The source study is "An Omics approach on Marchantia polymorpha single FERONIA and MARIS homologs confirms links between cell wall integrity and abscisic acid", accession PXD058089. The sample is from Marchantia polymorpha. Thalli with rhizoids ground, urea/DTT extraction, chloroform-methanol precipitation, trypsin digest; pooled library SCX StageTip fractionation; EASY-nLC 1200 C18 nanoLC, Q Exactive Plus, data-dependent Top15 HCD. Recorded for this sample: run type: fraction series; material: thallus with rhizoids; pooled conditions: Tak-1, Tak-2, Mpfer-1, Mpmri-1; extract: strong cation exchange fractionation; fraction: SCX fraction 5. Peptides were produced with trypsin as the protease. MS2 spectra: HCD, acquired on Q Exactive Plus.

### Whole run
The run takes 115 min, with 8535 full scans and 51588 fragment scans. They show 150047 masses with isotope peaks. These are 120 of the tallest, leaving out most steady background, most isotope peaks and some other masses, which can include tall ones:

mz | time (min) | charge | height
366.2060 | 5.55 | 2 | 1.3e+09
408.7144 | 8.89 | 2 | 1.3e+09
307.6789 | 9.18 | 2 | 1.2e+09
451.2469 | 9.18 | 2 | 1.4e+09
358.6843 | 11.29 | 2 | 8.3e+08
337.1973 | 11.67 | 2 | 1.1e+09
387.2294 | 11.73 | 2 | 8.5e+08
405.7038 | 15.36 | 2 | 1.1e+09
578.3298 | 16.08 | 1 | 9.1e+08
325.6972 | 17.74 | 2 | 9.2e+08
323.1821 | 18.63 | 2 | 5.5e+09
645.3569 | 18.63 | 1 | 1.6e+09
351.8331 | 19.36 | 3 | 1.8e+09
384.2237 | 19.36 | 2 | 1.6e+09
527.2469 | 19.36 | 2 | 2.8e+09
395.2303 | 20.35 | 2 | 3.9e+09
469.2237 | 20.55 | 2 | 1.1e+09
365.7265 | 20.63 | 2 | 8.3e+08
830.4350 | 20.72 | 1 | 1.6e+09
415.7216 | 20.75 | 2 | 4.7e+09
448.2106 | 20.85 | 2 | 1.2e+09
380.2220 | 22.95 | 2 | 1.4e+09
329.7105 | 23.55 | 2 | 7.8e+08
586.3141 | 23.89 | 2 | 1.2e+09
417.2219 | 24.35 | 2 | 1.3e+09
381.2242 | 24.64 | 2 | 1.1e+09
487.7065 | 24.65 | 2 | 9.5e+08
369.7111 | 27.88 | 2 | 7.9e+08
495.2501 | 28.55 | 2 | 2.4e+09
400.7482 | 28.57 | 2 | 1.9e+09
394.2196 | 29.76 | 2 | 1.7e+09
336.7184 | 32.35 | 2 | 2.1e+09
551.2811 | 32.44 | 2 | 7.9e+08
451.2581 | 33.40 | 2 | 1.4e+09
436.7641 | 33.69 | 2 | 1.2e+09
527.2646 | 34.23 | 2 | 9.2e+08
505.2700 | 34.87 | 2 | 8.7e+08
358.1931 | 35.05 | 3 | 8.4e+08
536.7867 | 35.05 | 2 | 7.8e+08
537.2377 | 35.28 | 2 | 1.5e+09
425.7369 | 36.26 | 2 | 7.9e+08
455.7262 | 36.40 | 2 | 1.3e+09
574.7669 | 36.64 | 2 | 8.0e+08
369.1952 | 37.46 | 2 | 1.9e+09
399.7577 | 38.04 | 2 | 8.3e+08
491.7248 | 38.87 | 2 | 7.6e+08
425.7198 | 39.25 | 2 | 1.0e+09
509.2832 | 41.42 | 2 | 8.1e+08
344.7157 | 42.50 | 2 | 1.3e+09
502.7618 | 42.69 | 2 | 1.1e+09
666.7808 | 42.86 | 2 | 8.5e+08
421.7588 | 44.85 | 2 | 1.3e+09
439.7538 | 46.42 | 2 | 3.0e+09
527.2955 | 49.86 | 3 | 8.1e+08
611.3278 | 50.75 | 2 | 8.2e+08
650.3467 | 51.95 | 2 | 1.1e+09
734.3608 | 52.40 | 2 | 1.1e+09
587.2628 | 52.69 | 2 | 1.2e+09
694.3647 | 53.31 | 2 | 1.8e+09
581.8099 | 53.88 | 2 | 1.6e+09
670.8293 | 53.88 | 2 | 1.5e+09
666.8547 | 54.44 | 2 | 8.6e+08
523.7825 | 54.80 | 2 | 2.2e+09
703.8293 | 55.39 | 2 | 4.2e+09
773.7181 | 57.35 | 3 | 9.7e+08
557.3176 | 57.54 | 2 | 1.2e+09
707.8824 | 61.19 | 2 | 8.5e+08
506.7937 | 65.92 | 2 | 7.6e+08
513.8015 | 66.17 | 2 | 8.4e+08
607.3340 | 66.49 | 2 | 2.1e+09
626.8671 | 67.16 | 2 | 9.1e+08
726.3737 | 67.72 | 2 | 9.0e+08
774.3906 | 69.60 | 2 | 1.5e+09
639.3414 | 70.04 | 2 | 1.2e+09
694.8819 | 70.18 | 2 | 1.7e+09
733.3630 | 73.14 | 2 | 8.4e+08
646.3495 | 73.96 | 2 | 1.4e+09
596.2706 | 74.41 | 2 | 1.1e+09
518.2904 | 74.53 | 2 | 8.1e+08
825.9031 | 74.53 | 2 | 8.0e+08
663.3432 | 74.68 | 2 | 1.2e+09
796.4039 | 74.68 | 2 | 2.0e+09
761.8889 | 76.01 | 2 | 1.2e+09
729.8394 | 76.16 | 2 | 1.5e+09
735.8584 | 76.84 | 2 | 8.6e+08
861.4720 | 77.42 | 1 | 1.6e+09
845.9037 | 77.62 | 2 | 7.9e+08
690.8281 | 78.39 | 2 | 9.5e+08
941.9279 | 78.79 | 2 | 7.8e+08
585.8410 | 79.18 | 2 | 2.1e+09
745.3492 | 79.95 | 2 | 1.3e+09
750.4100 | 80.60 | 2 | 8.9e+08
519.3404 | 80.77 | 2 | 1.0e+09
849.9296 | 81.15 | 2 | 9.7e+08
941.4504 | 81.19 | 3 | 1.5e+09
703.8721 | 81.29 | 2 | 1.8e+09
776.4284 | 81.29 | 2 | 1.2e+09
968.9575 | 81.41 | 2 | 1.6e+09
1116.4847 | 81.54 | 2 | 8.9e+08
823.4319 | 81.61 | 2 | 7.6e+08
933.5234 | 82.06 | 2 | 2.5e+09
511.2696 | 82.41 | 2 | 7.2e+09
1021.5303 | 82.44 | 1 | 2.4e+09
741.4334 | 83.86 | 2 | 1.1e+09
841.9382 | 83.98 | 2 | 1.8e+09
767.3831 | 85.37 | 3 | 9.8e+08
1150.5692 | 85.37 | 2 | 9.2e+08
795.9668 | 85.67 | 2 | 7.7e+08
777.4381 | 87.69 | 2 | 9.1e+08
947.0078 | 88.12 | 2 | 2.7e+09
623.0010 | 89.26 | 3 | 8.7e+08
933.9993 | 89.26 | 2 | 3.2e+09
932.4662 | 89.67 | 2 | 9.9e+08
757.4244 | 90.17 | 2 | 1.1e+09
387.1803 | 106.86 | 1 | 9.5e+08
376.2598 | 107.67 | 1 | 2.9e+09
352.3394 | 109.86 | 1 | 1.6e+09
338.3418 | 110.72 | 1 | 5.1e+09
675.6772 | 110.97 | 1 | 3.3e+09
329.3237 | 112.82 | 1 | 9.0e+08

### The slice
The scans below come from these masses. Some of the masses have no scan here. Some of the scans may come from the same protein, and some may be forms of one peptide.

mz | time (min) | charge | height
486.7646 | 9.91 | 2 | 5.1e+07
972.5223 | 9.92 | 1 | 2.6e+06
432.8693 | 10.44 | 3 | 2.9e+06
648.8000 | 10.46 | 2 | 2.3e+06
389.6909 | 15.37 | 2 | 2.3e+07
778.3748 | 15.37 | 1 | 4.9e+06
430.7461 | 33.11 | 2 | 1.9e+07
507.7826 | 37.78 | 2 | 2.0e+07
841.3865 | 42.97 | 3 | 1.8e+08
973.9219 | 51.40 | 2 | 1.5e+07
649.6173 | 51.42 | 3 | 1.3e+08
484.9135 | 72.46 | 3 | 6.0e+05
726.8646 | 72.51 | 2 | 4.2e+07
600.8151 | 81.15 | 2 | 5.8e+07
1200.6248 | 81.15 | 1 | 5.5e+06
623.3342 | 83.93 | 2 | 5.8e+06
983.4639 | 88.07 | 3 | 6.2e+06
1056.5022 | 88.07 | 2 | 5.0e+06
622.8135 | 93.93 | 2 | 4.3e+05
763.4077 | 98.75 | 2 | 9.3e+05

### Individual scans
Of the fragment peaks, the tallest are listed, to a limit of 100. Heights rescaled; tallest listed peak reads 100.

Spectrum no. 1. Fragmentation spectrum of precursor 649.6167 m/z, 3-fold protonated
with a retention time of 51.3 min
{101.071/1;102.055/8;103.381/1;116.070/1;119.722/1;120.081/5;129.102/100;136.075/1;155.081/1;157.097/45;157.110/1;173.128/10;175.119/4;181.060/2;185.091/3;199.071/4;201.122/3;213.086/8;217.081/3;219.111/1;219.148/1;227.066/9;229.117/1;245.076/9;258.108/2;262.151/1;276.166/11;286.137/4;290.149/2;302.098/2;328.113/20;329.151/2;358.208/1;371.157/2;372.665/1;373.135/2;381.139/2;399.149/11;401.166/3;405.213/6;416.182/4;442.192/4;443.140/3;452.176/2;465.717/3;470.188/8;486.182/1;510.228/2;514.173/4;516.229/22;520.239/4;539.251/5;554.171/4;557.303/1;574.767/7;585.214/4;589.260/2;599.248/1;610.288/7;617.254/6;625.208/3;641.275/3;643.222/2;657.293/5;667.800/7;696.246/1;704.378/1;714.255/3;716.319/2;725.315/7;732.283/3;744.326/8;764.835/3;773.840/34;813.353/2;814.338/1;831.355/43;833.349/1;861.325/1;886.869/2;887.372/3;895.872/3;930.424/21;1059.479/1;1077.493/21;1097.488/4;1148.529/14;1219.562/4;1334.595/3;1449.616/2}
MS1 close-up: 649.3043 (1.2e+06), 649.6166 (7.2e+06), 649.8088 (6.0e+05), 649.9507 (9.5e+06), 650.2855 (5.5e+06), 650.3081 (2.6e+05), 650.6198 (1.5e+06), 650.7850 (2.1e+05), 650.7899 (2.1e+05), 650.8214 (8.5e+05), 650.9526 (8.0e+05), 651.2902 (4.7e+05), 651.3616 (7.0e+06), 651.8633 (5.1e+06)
Fragment assignments: 175.119 y1 | 276.166 y2 | 405.213 y3 | 520.239 y4 | 657.293 y5 | 329.151 y5++ | 744.326 y6 | 372.665 y6++ | 831.355 y7 | 416.182 y7++ | 930.424 y8 | 465.717 y8++ | 1077.493 y9 | 539.251 y9++ | 1148.529 y10 | 574.767 y10++ | 1219.562 y11 | 610.288 y11++ | 1334.595 y12 | 667.800 y12++ | 1449.616 y13 | 725.315 y13++ | 773.840 y14++ | 895.872 y16++ | 157.097 b2 | 286.137 b3 | 401.166 b4 | 886.869 b17++ | 813.353 y7-H2O | 814.338 y7-NH3 | 1059.479 y9-H2O | 764.835 y14-H2O++ | 129.102 a2 | 185.091 int(DP-CO) | 201.122 int(VE-CO) | 213.086 int(DP) | 217.081 int(ED-CO) | 219.111 int(AF) | 227.066 int(ED-H2O) | 229.117 int(VE) | 245.076 int(ED) | 258.108 int(DAA) | 290.149 int(AAF) | 302.098 int(DDA) | 328.113 int(DPD) | 373.135 int(DDAA) | 399.149 int(PDDA) | 443.140 int(DPDD) | 470.188 int(PDDAA) | 617.254 int(PDDAAF) | 102.055 imm. E | 120.081 imm. F | 887.372 b17++ iso1
Peptide matches:
  GVEDPDDAAFVSSHDETR (confident, 99%)

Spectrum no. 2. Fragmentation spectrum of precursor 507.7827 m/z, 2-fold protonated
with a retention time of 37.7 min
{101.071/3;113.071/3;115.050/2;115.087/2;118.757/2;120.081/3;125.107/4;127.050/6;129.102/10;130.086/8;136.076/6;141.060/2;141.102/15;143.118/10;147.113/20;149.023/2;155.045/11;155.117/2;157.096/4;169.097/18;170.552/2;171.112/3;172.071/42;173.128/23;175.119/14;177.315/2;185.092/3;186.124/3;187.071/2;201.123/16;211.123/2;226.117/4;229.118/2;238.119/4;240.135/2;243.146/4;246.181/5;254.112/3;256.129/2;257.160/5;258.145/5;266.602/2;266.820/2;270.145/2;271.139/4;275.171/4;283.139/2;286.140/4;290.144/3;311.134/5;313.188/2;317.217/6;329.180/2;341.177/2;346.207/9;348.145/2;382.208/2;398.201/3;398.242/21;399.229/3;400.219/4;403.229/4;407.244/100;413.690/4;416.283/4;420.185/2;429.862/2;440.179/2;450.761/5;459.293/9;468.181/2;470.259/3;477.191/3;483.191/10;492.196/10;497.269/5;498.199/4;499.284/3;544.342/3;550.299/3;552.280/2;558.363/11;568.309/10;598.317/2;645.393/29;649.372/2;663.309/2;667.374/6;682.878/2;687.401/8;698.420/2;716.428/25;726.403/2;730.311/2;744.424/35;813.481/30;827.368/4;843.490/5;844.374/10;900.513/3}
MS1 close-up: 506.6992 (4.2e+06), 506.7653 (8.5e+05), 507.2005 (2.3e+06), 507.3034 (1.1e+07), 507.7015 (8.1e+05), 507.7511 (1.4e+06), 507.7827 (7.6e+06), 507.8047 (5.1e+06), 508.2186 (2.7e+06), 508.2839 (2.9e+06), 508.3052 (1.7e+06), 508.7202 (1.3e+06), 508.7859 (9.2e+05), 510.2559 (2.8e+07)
Fragment assignments: 147.113 y1 | 275.171 y2 | 346.207 y3 | 459.293 y4 | 558.363 y5 | 687.401 y6 | 744.424 y7 | 843.490 y8 | 172.071 b2 | 271.139 b3 | 129.102 y1-H2O | 130.086 y1-NH3 | 257.160 y2-H2O | 258.145 y2-NH3 | 329.180 y3-NH3 | 726.403 y7-H2O | 470.259 y9-H2O++ | 155.045 b2-NH3 | 254.112 b3-NH3 | 311.134 b4-NH3 | 440.179 b5-NH3 | 243.146 a3 | 286.140 int(VGE) | 313.188 int(LAQ) | 101.071 imm. Q
Peptide matches:
  GNVGEVLAQK (confident, 98%)
Further peaks fit a co-eluting peptide: LSPATQVAVK, 2+, precursor 507.30. Ions: 201.123 b2 | 246.181 y2 | 317.217 y3 | 416.283 y4 | 544.342 y5 | 598.317 b6 | 645.393 y6 | 716.428 y7 | 813.481 y8 | 900.513 y9

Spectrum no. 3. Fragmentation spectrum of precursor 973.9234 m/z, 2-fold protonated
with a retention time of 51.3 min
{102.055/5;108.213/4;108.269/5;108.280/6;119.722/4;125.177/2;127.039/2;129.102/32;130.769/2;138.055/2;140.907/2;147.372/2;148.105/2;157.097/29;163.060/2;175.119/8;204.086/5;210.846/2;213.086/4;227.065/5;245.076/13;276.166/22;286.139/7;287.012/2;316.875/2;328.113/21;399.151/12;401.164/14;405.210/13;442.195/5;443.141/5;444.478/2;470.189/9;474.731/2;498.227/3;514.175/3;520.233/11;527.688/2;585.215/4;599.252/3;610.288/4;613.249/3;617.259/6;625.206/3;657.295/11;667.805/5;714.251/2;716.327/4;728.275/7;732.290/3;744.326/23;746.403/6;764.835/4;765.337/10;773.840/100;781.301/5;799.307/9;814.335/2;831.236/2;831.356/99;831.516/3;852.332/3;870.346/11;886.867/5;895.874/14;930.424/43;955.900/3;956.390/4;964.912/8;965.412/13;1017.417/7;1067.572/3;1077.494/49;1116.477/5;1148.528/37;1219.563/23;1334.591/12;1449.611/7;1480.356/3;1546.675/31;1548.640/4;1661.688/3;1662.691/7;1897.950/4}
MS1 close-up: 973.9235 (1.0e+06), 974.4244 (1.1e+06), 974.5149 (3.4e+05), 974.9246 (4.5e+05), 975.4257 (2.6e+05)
Same neutral mass as scan 1, at another charge and at about the same time. The peaks in common include that scan's y10, y11, y11++, y12, y12++, y13, y14++ and y16++.
Fragment assignments: 175.119 y1 | 276.166 y2 | 405.210 y3 | 520.233 y4 | 657.295 y5 | 744.326 y6 | 831.356 y7 | 930.424 y8 | 1077.494 y9 | 1148.528 y10 | 1219.563 y11 | 610.288 y11++ | 1334.591 y12 | 667.805 y12++ | 1449.611 y13 | 1546.675 y14 | 773.840 y14++ | 1661.688 y15 | 895.874 y16++ | 157.097 b2 | 286.139 b3 | 401.164 b4 | 498.227 b5 | 613.249 b6 | 728.275 b7 | 799.307 b8 | 870.346 b9 | 1017.417 b10 | 1116.477 b11 | 886.867 b17++ | 814.335 y7-NH3 | 764.835 y14-H2O++ | 765.337 y14-NH3++ | 781.301 b8-H2O | 852.332 b9-H2O | 129.102 a2 | 964.912 parent-H2O++ | 965.412 parent-NH3++ | 213.086 int(DP) | 227.065 int(ED-H2O) | 245.076 int(ED) | 328.113 int(DPD) | 399.151 int(PDDA) | 443.141 int(DPDD) | 470.189 int(PDDAA) | 617.259 int(PDDAAF) | 102.055 imm. E
Peptide matches:
  GVEDPDDAAFVSSHDETR (confident, 99%)

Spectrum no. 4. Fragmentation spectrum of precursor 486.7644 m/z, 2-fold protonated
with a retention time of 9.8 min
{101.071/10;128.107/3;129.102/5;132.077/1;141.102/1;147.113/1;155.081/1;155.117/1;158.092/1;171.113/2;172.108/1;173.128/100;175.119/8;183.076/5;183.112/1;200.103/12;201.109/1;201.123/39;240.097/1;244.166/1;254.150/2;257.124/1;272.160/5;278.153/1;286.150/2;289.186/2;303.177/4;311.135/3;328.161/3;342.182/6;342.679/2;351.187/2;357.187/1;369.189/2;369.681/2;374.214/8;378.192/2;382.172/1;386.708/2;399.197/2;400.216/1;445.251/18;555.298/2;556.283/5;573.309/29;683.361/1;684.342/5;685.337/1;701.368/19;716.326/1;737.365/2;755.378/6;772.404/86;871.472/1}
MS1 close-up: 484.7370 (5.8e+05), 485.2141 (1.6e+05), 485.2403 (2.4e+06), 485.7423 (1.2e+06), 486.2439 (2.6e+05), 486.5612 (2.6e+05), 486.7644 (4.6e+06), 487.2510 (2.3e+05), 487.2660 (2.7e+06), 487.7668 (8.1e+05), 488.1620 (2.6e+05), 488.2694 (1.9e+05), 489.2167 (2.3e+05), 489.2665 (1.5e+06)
Fragment assignments: 175.119 y1 | 303.177 y2 | 374.214 y3 | 445.251 y4 | 573.309 y5 | 701.368 y6 | 351.187 y6++ | 772.404 y7 | 386.708 y7++ | 871.472 y8 | 201.123 b2 | 272.160 b3 | 400.216 b4 | 158.092 y1-NH3 | 286.150 y2-NH3 | 357.187 y3-NH3 | 556.283 y5-NH3 | 684.342 y6-NH3 | 755.378 y7-NH3 | 378.192 y7-NH3++ | 183.112 b2-H2O | 254.150 b3-H2O | 173.128 a2 | 244.166 a3 | 171.113 int(VA) | 172.108 int(AQ-CO) | 200.103 int(AQ) | 257.124 int(QQ) | 328.161 int(AQQ) | 399.197 int(AQQA) | 101.071 imm. Q
Peptide matches:
  TVAQQAAQR (confident, 99%)

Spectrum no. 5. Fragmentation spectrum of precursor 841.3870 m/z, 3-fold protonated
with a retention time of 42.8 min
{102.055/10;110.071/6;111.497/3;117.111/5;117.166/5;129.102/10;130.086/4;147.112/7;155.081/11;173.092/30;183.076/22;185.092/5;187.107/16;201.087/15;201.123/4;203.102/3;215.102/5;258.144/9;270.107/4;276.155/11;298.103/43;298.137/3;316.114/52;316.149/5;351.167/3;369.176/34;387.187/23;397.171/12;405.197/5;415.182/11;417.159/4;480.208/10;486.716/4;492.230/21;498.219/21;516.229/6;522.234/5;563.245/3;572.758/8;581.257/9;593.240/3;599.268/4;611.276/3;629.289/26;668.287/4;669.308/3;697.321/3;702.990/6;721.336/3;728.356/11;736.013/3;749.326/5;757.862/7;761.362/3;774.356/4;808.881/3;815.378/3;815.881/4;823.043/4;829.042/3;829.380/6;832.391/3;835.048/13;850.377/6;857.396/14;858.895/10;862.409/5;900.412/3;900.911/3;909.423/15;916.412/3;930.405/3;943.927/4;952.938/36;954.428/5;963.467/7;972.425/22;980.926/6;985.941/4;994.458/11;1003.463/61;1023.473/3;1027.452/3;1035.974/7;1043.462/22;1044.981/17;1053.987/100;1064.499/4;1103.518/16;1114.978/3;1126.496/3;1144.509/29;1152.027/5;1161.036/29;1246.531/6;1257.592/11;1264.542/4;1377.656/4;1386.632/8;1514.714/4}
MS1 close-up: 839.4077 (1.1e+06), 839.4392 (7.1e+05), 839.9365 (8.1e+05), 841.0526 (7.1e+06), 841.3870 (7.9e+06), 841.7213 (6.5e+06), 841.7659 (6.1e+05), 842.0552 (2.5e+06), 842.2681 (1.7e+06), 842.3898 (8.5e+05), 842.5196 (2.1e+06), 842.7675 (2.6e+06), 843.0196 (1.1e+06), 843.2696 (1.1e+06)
Fragment assignments: none
Peptide matches: unassigned

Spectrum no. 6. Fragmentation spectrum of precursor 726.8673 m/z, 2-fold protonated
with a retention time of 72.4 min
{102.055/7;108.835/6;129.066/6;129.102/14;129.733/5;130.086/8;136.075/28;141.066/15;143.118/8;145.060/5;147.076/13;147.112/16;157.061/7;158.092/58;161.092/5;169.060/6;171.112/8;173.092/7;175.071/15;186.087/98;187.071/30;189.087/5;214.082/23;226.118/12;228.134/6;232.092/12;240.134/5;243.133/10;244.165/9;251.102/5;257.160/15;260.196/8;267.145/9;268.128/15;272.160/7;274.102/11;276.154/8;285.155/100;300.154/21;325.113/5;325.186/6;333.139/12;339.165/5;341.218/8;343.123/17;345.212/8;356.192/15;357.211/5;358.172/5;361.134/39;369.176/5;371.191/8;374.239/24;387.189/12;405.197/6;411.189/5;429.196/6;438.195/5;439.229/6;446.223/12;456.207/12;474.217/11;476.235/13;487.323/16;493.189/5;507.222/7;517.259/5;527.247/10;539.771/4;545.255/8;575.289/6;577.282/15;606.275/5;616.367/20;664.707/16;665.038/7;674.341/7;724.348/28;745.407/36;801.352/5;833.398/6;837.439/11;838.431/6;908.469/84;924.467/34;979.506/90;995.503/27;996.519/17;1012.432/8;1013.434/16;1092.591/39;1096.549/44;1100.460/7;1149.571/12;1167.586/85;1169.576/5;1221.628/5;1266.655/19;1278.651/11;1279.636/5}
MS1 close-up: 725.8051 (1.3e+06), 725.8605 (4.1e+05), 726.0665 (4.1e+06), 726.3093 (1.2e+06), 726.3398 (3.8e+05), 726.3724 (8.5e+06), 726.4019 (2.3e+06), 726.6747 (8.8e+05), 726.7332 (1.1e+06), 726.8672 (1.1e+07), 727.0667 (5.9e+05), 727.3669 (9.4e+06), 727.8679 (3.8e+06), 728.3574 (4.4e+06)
Fragment assignments: 147.112 y1 | 260.196 y2 | 374.239 y3 | 487.323 y4 | 616.367 y5 | 745.407 y6 | 908.469 y7 | 979.506 y8 | 1092.591 y9 | 1221.628 y10 | 1278.651 y11 | 175.071 b2 | 232.092 b3 | 361.134 b4 | 474.217 b5 | 545.255 b6 | 129.102 y1-H2O | 130.086 y1-NH3 | 357.211 y3-NH3 | 446.223 y7-NH3++ | 674.341 y12-H2O++ | 157.061 b2-H2O | 214.082 b3-H2O | 343.123 b4-H2O | 456.207 b5-H2O | 527.247 b6-H2O | 147.076 a2 | 333.139 a4 | 517.259 a6 | 274.102 int(SGE) | 300.154 int(GEL) | 341.218 int(INL) | 371.191 int(GELA) | 387.189 int(SGEL) | 493.189 int(AYEE) | 102.055 imm. E | 136.075 imm. Y
Peptide matches:
  SSGELAYEEINLK (confident, 99%)
Further peaks fit a co-eluting peptide: NAVATASIFTAEEK, 2+, precursor 726.37. Ions: 186.087 b2 | 276.154 y2 | 285.155 b3 | 356.192 b4 | 405.197 y3 | 476.235 y4 | 577.282 y5 | 724.348 y6 | 924.467 y8 | 995.503 y9 | 1096.549 y10 | 1167.586 y11 | 1266.655 y12

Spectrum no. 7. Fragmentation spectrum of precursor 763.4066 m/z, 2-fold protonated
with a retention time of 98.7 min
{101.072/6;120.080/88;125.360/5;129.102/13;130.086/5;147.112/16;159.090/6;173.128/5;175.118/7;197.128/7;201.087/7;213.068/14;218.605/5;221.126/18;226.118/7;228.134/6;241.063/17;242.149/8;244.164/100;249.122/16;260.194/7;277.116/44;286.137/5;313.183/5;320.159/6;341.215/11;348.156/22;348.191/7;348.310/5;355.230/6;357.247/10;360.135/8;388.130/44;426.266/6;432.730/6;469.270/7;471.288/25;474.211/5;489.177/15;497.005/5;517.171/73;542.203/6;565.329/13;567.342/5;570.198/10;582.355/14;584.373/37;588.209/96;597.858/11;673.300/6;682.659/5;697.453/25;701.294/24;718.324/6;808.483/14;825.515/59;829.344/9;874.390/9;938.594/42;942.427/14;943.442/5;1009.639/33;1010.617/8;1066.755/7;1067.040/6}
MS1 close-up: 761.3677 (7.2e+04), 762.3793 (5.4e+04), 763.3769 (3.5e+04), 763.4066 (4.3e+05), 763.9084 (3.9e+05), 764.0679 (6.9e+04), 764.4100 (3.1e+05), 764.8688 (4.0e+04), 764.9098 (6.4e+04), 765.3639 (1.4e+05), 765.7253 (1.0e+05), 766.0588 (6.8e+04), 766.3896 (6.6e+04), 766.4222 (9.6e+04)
Fragment assignments: 147.112 y1 | 244.164 y2 | 357.247 y3 | 471.288 y4 | 584.373 y5 | 697.453 y6 | 825.515 y7 | 938.594 y8 | 1009.639 y9 | 241.063 b2 | 388.130 b3 | 517.171 b4 | 588.209 b5 | 701.294 b6 | 829.344 b7 | 942.427 b8 | 129.102 y1-H2O | 130.086 y1-NH3 | 567.342 y5-NH3 | 808.483 y7-NH3 | 570.198 b5-H2O | 213.068 a2 | 360.135 a3 | 489.177 a4 | 673.300 a6 | 201.087 int(EA) | 228.134 int(IN) | 242.149 int(IQ) | 249.122 int(FE-CO) | 277.116 int(FE) | 313.183 int(AIQ) | 341.215 int(IIN) | 348.156 int(FEA) | 355.230 int(IQI) | 426.266 int(AIQI) | 469.270 int(QIIN) | 101.072 imm. Q | 120.080 imm. F
Peptide matches:
  C[Pyro-carbamidomethyl]PFEAIQIINLPK (leaning, 75%)

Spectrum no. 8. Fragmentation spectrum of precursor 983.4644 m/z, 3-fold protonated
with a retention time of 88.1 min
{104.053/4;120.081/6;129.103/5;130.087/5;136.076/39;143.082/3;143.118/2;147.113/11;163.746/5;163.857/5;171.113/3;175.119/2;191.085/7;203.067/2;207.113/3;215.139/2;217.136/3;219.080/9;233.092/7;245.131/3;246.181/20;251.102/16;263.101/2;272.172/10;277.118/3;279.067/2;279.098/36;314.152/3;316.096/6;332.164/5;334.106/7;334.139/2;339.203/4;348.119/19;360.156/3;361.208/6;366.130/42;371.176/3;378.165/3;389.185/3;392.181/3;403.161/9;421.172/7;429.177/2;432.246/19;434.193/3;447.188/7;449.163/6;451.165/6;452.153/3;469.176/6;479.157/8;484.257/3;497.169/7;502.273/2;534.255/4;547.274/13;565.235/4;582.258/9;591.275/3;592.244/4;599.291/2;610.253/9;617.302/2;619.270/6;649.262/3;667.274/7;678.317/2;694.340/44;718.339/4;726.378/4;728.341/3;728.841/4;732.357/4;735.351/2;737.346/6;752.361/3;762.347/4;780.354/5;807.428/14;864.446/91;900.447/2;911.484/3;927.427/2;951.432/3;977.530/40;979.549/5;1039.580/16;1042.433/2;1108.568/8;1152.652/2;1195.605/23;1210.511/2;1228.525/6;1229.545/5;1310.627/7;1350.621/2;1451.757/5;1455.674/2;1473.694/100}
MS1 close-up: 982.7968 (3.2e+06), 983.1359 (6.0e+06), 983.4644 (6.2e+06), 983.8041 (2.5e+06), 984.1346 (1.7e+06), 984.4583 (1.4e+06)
Fragment assignments: none
Peptide matches: no reliable match

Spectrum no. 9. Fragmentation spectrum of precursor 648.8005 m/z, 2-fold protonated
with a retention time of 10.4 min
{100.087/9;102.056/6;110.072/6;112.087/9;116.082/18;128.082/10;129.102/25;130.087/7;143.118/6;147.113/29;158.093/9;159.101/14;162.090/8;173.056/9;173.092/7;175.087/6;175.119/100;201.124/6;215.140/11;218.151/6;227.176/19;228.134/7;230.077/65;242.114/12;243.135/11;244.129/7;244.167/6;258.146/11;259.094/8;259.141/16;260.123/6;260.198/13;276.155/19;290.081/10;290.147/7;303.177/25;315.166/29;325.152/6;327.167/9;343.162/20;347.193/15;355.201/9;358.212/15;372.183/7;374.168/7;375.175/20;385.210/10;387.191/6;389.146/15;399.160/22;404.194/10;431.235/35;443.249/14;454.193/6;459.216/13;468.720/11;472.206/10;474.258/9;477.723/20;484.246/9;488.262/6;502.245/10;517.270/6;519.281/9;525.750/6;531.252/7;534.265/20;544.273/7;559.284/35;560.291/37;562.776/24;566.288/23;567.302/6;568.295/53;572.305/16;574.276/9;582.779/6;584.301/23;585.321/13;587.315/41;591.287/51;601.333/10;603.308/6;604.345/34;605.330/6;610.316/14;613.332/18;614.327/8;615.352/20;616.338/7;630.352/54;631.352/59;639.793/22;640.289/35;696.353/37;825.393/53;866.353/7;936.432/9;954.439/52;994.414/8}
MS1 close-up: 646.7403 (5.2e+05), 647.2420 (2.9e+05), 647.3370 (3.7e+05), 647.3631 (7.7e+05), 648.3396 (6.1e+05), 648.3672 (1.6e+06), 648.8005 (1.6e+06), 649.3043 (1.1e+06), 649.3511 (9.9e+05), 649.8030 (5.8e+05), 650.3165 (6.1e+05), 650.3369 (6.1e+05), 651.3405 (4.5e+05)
Fragment assignments: 175.119 y1 | 303.177 y2 | 431.235 y3 | 568.295 y4 | 696.353 y5 | 825.393 y6 | 954.439 y7 | 477.723 y7++ | 534.265 y8++ | 562.776 y9++ | 591.287 y10++ | 173.056 b2 | 230.077 b3 | 343.162 b4 | 472.206 b5 | 994.414 b9 | 158.093 y1-NH3 | 404.194 y6-H2O++ | 936.432 y7-H2O | 468.720 y7-H2O++ | 525.750 y8-NH3++ | 325.152 b4-H2O | 454.193 b5-H2O | 315.166 a4 | 639.793 parent-H2O++ | 640.289 parent-NH3++ | 215.140 int(LE-CO) | 228.134 int(GGL) | 243.135 int(LE) | 259.094 int(EE) | 102.056 imm. E | 110.072 imm. H | 112.087 imm. R-NH3
Peptide matches:
  DGGLEEQHQQR (confident, 99%)

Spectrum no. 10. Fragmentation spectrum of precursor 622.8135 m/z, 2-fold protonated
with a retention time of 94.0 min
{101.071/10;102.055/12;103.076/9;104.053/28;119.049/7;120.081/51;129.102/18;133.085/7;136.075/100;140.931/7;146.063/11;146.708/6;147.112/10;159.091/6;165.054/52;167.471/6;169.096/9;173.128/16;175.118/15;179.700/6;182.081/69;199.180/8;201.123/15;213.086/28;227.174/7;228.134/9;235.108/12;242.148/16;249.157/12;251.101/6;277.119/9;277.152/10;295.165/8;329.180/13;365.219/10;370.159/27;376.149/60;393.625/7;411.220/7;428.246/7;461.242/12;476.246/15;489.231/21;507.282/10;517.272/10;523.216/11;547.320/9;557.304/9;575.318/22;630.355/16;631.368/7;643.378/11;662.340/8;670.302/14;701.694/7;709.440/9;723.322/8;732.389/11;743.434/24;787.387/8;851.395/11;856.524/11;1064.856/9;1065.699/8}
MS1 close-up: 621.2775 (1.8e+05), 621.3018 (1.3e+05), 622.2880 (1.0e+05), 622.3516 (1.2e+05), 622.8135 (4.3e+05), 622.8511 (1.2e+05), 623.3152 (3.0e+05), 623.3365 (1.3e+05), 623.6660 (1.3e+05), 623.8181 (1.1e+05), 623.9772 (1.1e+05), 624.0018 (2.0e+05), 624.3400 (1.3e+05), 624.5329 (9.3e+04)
Fragment assignments: 182.081 y1 | 295.165 y2 | 670.302 y5 | 235.108 b2 | 476.246 b4 | 575.318 b5 | 787.387 b7 | 277.152 y2-H2O | 557.304 b5-H2O | 547.320 a5 | 329.180 int(SLQ) | 376.149 int(PDY) | 428.246 int(SLQV) | 489.231 int(PDYI) | 101.071 imm. Q | 120.081 imm. F | 136.075 imm. Y
Peptide matches:
  FSLQVPDYIY (fairly confident, 90%)

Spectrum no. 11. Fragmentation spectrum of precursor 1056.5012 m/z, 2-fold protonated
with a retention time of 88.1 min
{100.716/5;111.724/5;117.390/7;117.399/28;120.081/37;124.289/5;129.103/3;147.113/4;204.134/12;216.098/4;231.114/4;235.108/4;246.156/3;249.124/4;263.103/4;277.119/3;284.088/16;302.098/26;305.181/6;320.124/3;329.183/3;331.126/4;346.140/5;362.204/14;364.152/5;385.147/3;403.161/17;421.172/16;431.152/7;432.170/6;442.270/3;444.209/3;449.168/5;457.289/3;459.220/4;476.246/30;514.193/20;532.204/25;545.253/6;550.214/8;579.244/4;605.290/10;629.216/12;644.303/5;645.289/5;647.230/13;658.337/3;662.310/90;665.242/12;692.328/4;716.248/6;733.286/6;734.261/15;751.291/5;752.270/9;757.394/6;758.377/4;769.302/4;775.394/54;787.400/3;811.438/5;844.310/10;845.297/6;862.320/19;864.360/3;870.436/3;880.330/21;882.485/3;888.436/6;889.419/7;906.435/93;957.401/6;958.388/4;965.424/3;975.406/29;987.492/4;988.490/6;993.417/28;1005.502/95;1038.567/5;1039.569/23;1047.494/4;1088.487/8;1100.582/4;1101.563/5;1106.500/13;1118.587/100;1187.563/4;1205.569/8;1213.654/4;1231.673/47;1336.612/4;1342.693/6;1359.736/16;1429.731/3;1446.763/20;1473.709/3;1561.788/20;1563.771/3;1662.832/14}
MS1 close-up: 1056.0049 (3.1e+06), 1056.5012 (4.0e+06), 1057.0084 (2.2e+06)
Fragment assignments: 147.113 y1 | 204.134 y2 | 305.181 y3 | 362.204 y4 | 476.246 y5 | 605.290 y6 | 662.310 y7 | 775.394 y8 | 906.435 y9 | 1005.502 y10 | 1118.587 y11 | 1231.673 y12 | 1359.736 y13 | 1446.763 y14 | 1561.788 y15 | 1662.832 y16 | 302.098 b3 | 449.168 b4 | 550.214 b5 | 665.242 b6 | 752.270 b7 | 880.330 b8 | 993.417 b9 | 1106.500 b10 | 1205.569 b11 | 1336.612 b12 | 129.103 y1-H2O | 459.220 y5-NH3 | 644.303 y7-H2O | 645.289 y7-NH3 | 987.492 y10-H2O | 1100.582 y11-H2O | 1101.563 y11-NH3 | 1213.654 y12-H2O | 1342.693 y13-NH3 | 1429.731 y14-NH3 | 284.088 b3-H2O | 431.152 b4-H2O | 532.204 b5-H2O | 647.230 b6-H2O | 734.261 b7-H2O | 862.320 b8-H2O | 975.406 b9-H2O | 1088.487 b10-H2O | 1187.563 b11-H2O | 421.172 a4 | 965.424 a9 | 1047.494 parent-NH3++ | 216.098 int(SQ) | 231.114 int(VM) | 235.108 int(DF-CO) | 249.124 int(FT) | 263.103 int(DF) | 320.124 int(GDF) | 329.183 int(SQI) | 331.126 int(DSQ) | 346.140 int(DFT-H2O) | 364.152 int(DFT) | 432.170 int(TDSQ) | 444.209 int(DSQI) | 120.081 imm. F | 988.490 y10-H2O iso1
Peptide matches:
  EGDFTDSQIIVMLGENGTGK isolated at M+1 (confident, 99%)

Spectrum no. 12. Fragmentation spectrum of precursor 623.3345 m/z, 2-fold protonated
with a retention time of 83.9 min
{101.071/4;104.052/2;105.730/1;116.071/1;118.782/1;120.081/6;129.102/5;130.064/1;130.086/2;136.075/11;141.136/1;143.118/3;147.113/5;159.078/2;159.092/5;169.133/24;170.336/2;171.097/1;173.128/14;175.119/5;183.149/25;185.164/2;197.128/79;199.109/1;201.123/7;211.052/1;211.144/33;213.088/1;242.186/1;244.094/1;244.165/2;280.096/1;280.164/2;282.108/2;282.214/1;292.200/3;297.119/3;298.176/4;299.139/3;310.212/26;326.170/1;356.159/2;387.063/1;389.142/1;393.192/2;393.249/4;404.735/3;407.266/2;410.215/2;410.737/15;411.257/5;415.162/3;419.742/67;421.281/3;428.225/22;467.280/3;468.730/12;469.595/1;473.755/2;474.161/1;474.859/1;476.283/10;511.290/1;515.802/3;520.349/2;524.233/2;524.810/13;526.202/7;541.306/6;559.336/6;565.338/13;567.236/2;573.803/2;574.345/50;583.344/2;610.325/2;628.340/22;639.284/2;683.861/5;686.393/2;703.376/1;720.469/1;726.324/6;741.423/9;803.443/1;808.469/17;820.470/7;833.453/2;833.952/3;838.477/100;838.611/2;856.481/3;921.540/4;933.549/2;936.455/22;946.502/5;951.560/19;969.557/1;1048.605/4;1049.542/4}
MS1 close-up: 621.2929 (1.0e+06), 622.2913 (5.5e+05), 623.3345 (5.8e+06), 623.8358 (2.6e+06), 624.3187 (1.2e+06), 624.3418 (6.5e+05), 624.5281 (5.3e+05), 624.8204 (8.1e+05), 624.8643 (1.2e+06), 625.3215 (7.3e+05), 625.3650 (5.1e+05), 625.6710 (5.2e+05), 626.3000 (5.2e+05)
Fragment assignments: 175.119 y1 | 526.202 y4 | 639.284 y5 | 726.324 y6 | 936.455 y8 | 468.730 y8++ | 1049.542 y9 | 573.803 y10++ | 197.128 b2 | 310.212 b3 | 407.266 b4 | 520.349 b5 | 720.469 b7 | 428.225 y4-H3PO4 | 541.306 y5-H3PO4 | 628.340 y6-H3PO4 | 741.423 y7-H3PO4 | 838.477 y8-H3PO4 | 419.742 y8-H3PO4++ | 951.560 y9-H3PO4 | 476.283 y9-H3PO4++ | 1048.605 y10-H3PO4 | 524.810 y10-H3PO4++ | 292.200 b3-H2O | 169.133 a2 | 282.214 a3 | 574.345 parent-H3PO4++ | 173.128 int(LS-CO) | 183.149 int(PL-CO) | 201.123 int(LS) | 211.144 int(PL) | 280.164 int(PLS-H2O) | 298.176 int(PLS) | 421.281 int(PLPL)
Peptide matches:
  VPLPLSLPS[Phospho]SR (tentative, 55%)
  VPLPLSLPSS[Phospho]R (tentative, 40%)
The peaks do not settle the modification site.

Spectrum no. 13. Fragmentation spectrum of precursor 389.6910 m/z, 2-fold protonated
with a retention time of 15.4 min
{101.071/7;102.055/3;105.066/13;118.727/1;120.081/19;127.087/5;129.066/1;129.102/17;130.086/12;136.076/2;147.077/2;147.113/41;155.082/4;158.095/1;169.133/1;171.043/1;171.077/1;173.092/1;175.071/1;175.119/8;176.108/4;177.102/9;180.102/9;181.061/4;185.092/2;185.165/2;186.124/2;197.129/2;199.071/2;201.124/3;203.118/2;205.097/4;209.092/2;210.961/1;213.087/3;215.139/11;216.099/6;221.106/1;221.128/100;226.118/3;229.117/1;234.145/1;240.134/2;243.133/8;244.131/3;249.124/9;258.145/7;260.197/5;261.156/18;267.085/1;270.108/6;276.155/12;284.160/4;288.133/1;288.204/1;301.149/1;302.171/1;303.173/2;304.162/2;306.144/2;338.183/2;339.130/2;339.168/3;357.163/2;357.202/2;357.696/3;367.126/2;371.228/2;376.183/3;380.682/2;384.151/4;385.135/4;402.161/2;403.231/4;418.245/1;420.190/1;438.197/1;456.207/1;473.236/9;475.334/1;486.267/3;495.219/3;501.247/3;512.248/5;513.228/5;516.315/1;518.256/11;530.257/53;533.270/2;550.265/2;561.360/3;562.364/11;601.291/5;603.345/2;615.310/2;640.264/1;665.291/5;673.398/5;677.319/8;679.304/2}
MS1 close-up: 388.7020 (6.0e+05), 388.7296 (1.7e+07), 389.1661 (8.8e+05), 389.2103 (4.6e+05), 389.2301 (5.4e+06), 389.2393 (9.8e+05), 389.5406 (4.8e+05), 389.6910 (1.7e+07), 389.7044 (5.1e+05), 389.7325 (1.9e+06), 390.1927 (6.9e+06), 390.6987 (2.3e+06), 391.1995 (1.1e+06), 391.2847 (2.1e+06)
Fragment assignments: 147.113 y1 | 261.156 y2 | 376.183 y3 | 473.236 y4 | 530.257 y5 | 677.319 y6 | 339.168 y6++ | 249.124 b2 | 306.144 b3 | 129.102 y1-H2O | 130.086 y1-NH3 | 244.131 y2-NH3 | 456.207 y4-NH3 | 512.248 y5-H2O | 513.228 y5-NH3 | 288.133 b3-H2O | 221.128 a2 | 380.682 parent-H2O++ | 127.087 int(GP-CO) | 155.082 int(GP) | 177.102 int(FG-CO) | 185.092 int(PD-CO) | 205.097 int(FG) | 213.087 int(PD) | 270.108 int(GPD) | 384.151 int(GPDN) | 120.081 imm. F
Peptide matches:
  TFGPDNK (confident, 99%)

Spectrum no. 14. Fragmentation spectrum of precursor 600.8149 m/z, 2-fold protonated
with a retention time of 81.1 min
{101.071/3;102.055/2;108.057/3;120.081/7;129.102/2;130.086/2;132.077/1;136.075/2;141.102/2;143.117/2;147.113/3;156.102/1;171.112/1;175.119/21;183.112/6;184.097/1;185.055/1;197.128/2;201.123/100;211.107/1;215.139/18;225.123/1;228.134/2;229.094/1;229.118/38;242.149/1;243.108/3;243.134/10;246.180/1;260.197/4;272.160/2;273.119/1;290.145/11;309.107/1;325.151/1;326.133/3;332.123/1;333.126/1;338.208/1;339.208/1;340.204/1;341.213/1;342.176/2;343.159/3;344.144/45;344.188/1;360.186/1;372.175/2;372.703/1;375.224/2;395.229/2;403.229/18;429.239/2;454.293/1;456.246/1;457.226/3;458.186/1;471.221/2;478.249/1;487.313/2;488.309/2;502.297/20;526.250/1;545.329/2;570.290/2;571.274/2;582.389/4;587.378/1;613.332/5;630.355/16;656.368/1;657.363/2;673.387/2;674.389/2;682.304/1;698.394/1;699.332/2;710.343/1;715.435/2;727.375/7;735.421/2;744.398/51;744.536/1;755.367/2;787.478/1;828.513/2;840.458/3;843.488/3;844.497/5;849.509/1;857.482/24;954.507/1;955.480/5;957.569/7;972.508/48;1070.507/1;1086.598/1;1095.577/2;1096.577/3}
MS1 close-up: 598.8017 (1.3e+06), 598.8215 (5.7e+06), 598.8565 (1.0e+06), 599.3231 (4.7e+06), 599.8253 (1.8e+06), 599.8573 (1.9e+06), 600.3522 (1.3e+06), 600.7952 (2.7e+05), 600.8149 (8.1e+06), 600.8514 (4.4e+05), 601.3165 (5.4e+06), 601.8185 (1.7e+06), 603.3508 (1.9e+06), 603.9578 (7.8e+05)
Fragment assignments: 175.119 y1 | 290.145 y2 | 403.229 y3 | 502.297 y4 | 630.355 y5 | 744.398 y6 | 372.703 y6++ | 857.482 y7 | 972.508 y8 | 229.118 b2 | 344.144 b3 | 457.226 b4 | 571.274 b5 | 699.332 b6 | 273.119 y2-NH3 | 613.332 y5-NH3 | 727.375 y6-NH3 | 840.458 y7-NH3 | 954.507 y8-H2O | 955.480 y8-NH3 | 478.249 y8-NH3++ | 211.107 b2-H2O | 326.133 b3-H2O | 682.304 b6-NH3 | 201.123 a2 | 228.134 int(LN) | 243.108 int(NQ) | 342.176 int(NQV) | 343.159 int(DLN) | 456.246 int(LDLN) | 471.221 int(DLNQ) | 101.071 imm. Q
Peptide matches:
  DLDLNQVLDR (confident, 99%)

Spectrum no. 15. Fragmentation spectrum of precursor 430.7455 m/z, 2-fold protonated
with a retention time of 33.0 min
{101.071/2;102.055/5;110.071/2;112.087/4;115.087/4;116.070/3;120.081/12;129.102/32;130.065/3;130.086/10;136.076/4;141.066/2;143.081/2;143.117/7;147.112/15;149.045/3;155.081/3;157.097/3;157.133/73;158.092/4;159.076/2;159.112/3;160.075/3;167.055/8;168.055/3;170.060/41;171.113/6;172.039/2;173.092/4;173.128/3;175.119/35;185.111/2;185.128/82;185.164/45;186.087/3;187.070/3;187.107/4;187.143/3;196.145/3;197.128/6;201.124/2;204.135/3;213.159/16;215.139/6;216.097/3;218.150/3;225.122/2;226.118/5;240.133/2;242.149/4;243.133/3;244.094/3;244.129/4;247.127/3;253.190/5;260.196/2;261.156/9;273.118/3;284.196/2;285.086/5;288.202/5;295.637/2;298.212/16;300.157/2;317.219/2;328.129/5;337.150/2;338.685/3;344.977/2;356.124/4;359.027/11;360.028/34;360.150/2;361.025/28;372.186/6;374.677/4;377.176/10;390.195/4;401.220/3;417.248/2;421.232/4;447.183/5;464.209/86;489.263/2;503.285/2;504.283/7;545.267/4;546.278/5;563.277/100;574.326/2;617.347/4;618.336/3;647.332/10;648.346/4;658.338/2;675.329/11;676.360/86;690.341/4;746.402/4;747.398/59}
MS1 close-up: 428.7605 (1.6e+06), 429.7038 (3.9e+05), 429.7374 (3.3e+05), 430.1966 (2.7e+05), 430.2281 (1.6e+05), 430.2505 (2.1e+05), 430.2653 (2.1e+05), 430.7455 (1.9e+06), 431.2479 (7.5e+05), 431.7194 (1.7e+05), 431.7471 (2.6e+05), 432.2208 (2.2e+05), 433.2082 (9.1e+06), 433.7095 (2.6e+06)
Fragment assignments: 175.119 y1 | 377.176 y3 | 464.209 y4 | 563.277 y5 | 676.360 y6 | 338.685 y6++ | 747.398 y7 | 185.128 b2 | 298.212 b3 | 158.092 y1-NH3 | 273.118 y2-NH3 | 360.150 y3-NH3 | 447.183 y4-NH3 | 545.267 y5-H2O | 157.133 a2 | 159.112 int(VS-CO) | 185.164 int(IV-CO) | 187.107 int(VS) | 213.159 int(IV) | 284.196 int(AIV) | 112.087 imm. R-NH3
Peptide matches:
  IAIVSSDR (confident, 99%)

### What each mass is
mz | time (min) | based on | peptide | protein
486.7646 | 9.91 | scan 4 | TVAQQAAQR | N-acetyltransferase domain-containing protein (A0A176VS21)
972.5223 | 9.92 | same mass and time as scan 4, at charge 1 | TVAQQAAQR | N-acetyltransferase domain-containing protein (A0A176VS21)
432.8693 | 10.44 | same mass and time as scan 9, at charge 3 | DGGLEEQHQQR | Thioredoxin domain-containing protein (A0AAF6BLS0)
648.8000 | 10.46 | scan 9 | DGGLEEQHQQR | Thioredoxin domain-containing protein (A0AAF6BLS0)
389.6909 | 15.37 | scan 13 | TFGPDNK | N-acetyltransferase domain-containing protein (A0A176VS21)
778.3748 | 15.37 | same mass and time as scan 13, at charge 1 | TFGPDNK | N-acetyltransferase domain-containing protein (A0A176VS21)
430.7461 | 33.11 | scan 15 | IAIVSSDR | ABC transporter E family member 2 (A0A176VNR2)
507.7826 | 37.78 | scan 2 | GNVGEVLAQK | ABC transporter E family member 2 (A0A176VNR2)
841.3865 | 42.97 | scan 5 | not assigned | -
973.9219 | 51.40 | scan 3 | GVEDPDDAAFVSSHDETR | N-acetyltransferase domain-containing protein (A0A176VS21)
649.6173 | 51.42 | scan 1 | GVEDPDDAAFVSSHDETR | N-acetyltransferase domain-containing protein (A0A176VS21)
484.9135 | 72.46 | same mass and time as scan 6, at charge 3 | SSGELAYEEINLK | N-acetyltransferase domain-containing protein (A0A176VS21)
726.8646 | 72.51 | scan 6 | SSGELAYEEINLK | N-acetyltransferase domain-containing protein (A0A176VS21)
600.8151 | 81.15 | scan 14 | DLDLNQVLDR | ABC transporter E family member 2 (A0A176VNR2)
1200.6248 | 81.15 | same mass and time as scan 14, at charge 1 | DLDLNQVLDR | ABC transporter E family member 2 (A0A176VNR2)
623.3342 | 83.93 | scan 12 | VPLPLSLPS[Phospho]SR (site uncertain) | N-acetyltransferase domain-containing protein (A0A176VS21)
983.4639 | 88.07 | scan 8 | not assigned | -
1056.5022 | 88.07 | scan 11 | EGDFTDSQIIVMLGENGTGK isolated at M+1 | ABC transporter E family member 2 (A0A176VNR2)
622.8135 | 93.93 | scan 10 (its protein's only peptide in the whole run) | FSLQVPDYIY | F-box domain-containing protein (A0AAF6AP40) (rests on one peptide)
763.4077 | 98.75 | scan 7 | C[Pyro-carbamidomethyl]PFEAIQIINLPK (uncertain) | ABC transporter E family member 2 (A0A176VNR2), if the peptide is right

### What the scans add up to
- Scans 1, 3, 4, 6, 12 and 13: 5 peptides of N-acetyltransferase domain-containing protein (AXG93_2079s1170, A0A176VS21). These scans cover residues 261-271, 337-343, 582-612 and 656-664 of its 709 residues.
- Scans 2, 11, 14 and 15: 4 peptides of ABC transporter E family member 2 (AXG93_242s1020, A0A176VNR2). These scans cover residues 8-15, 182-191, 203-212 and 368-387 of its 605 residues. Scan 7 may belong here too.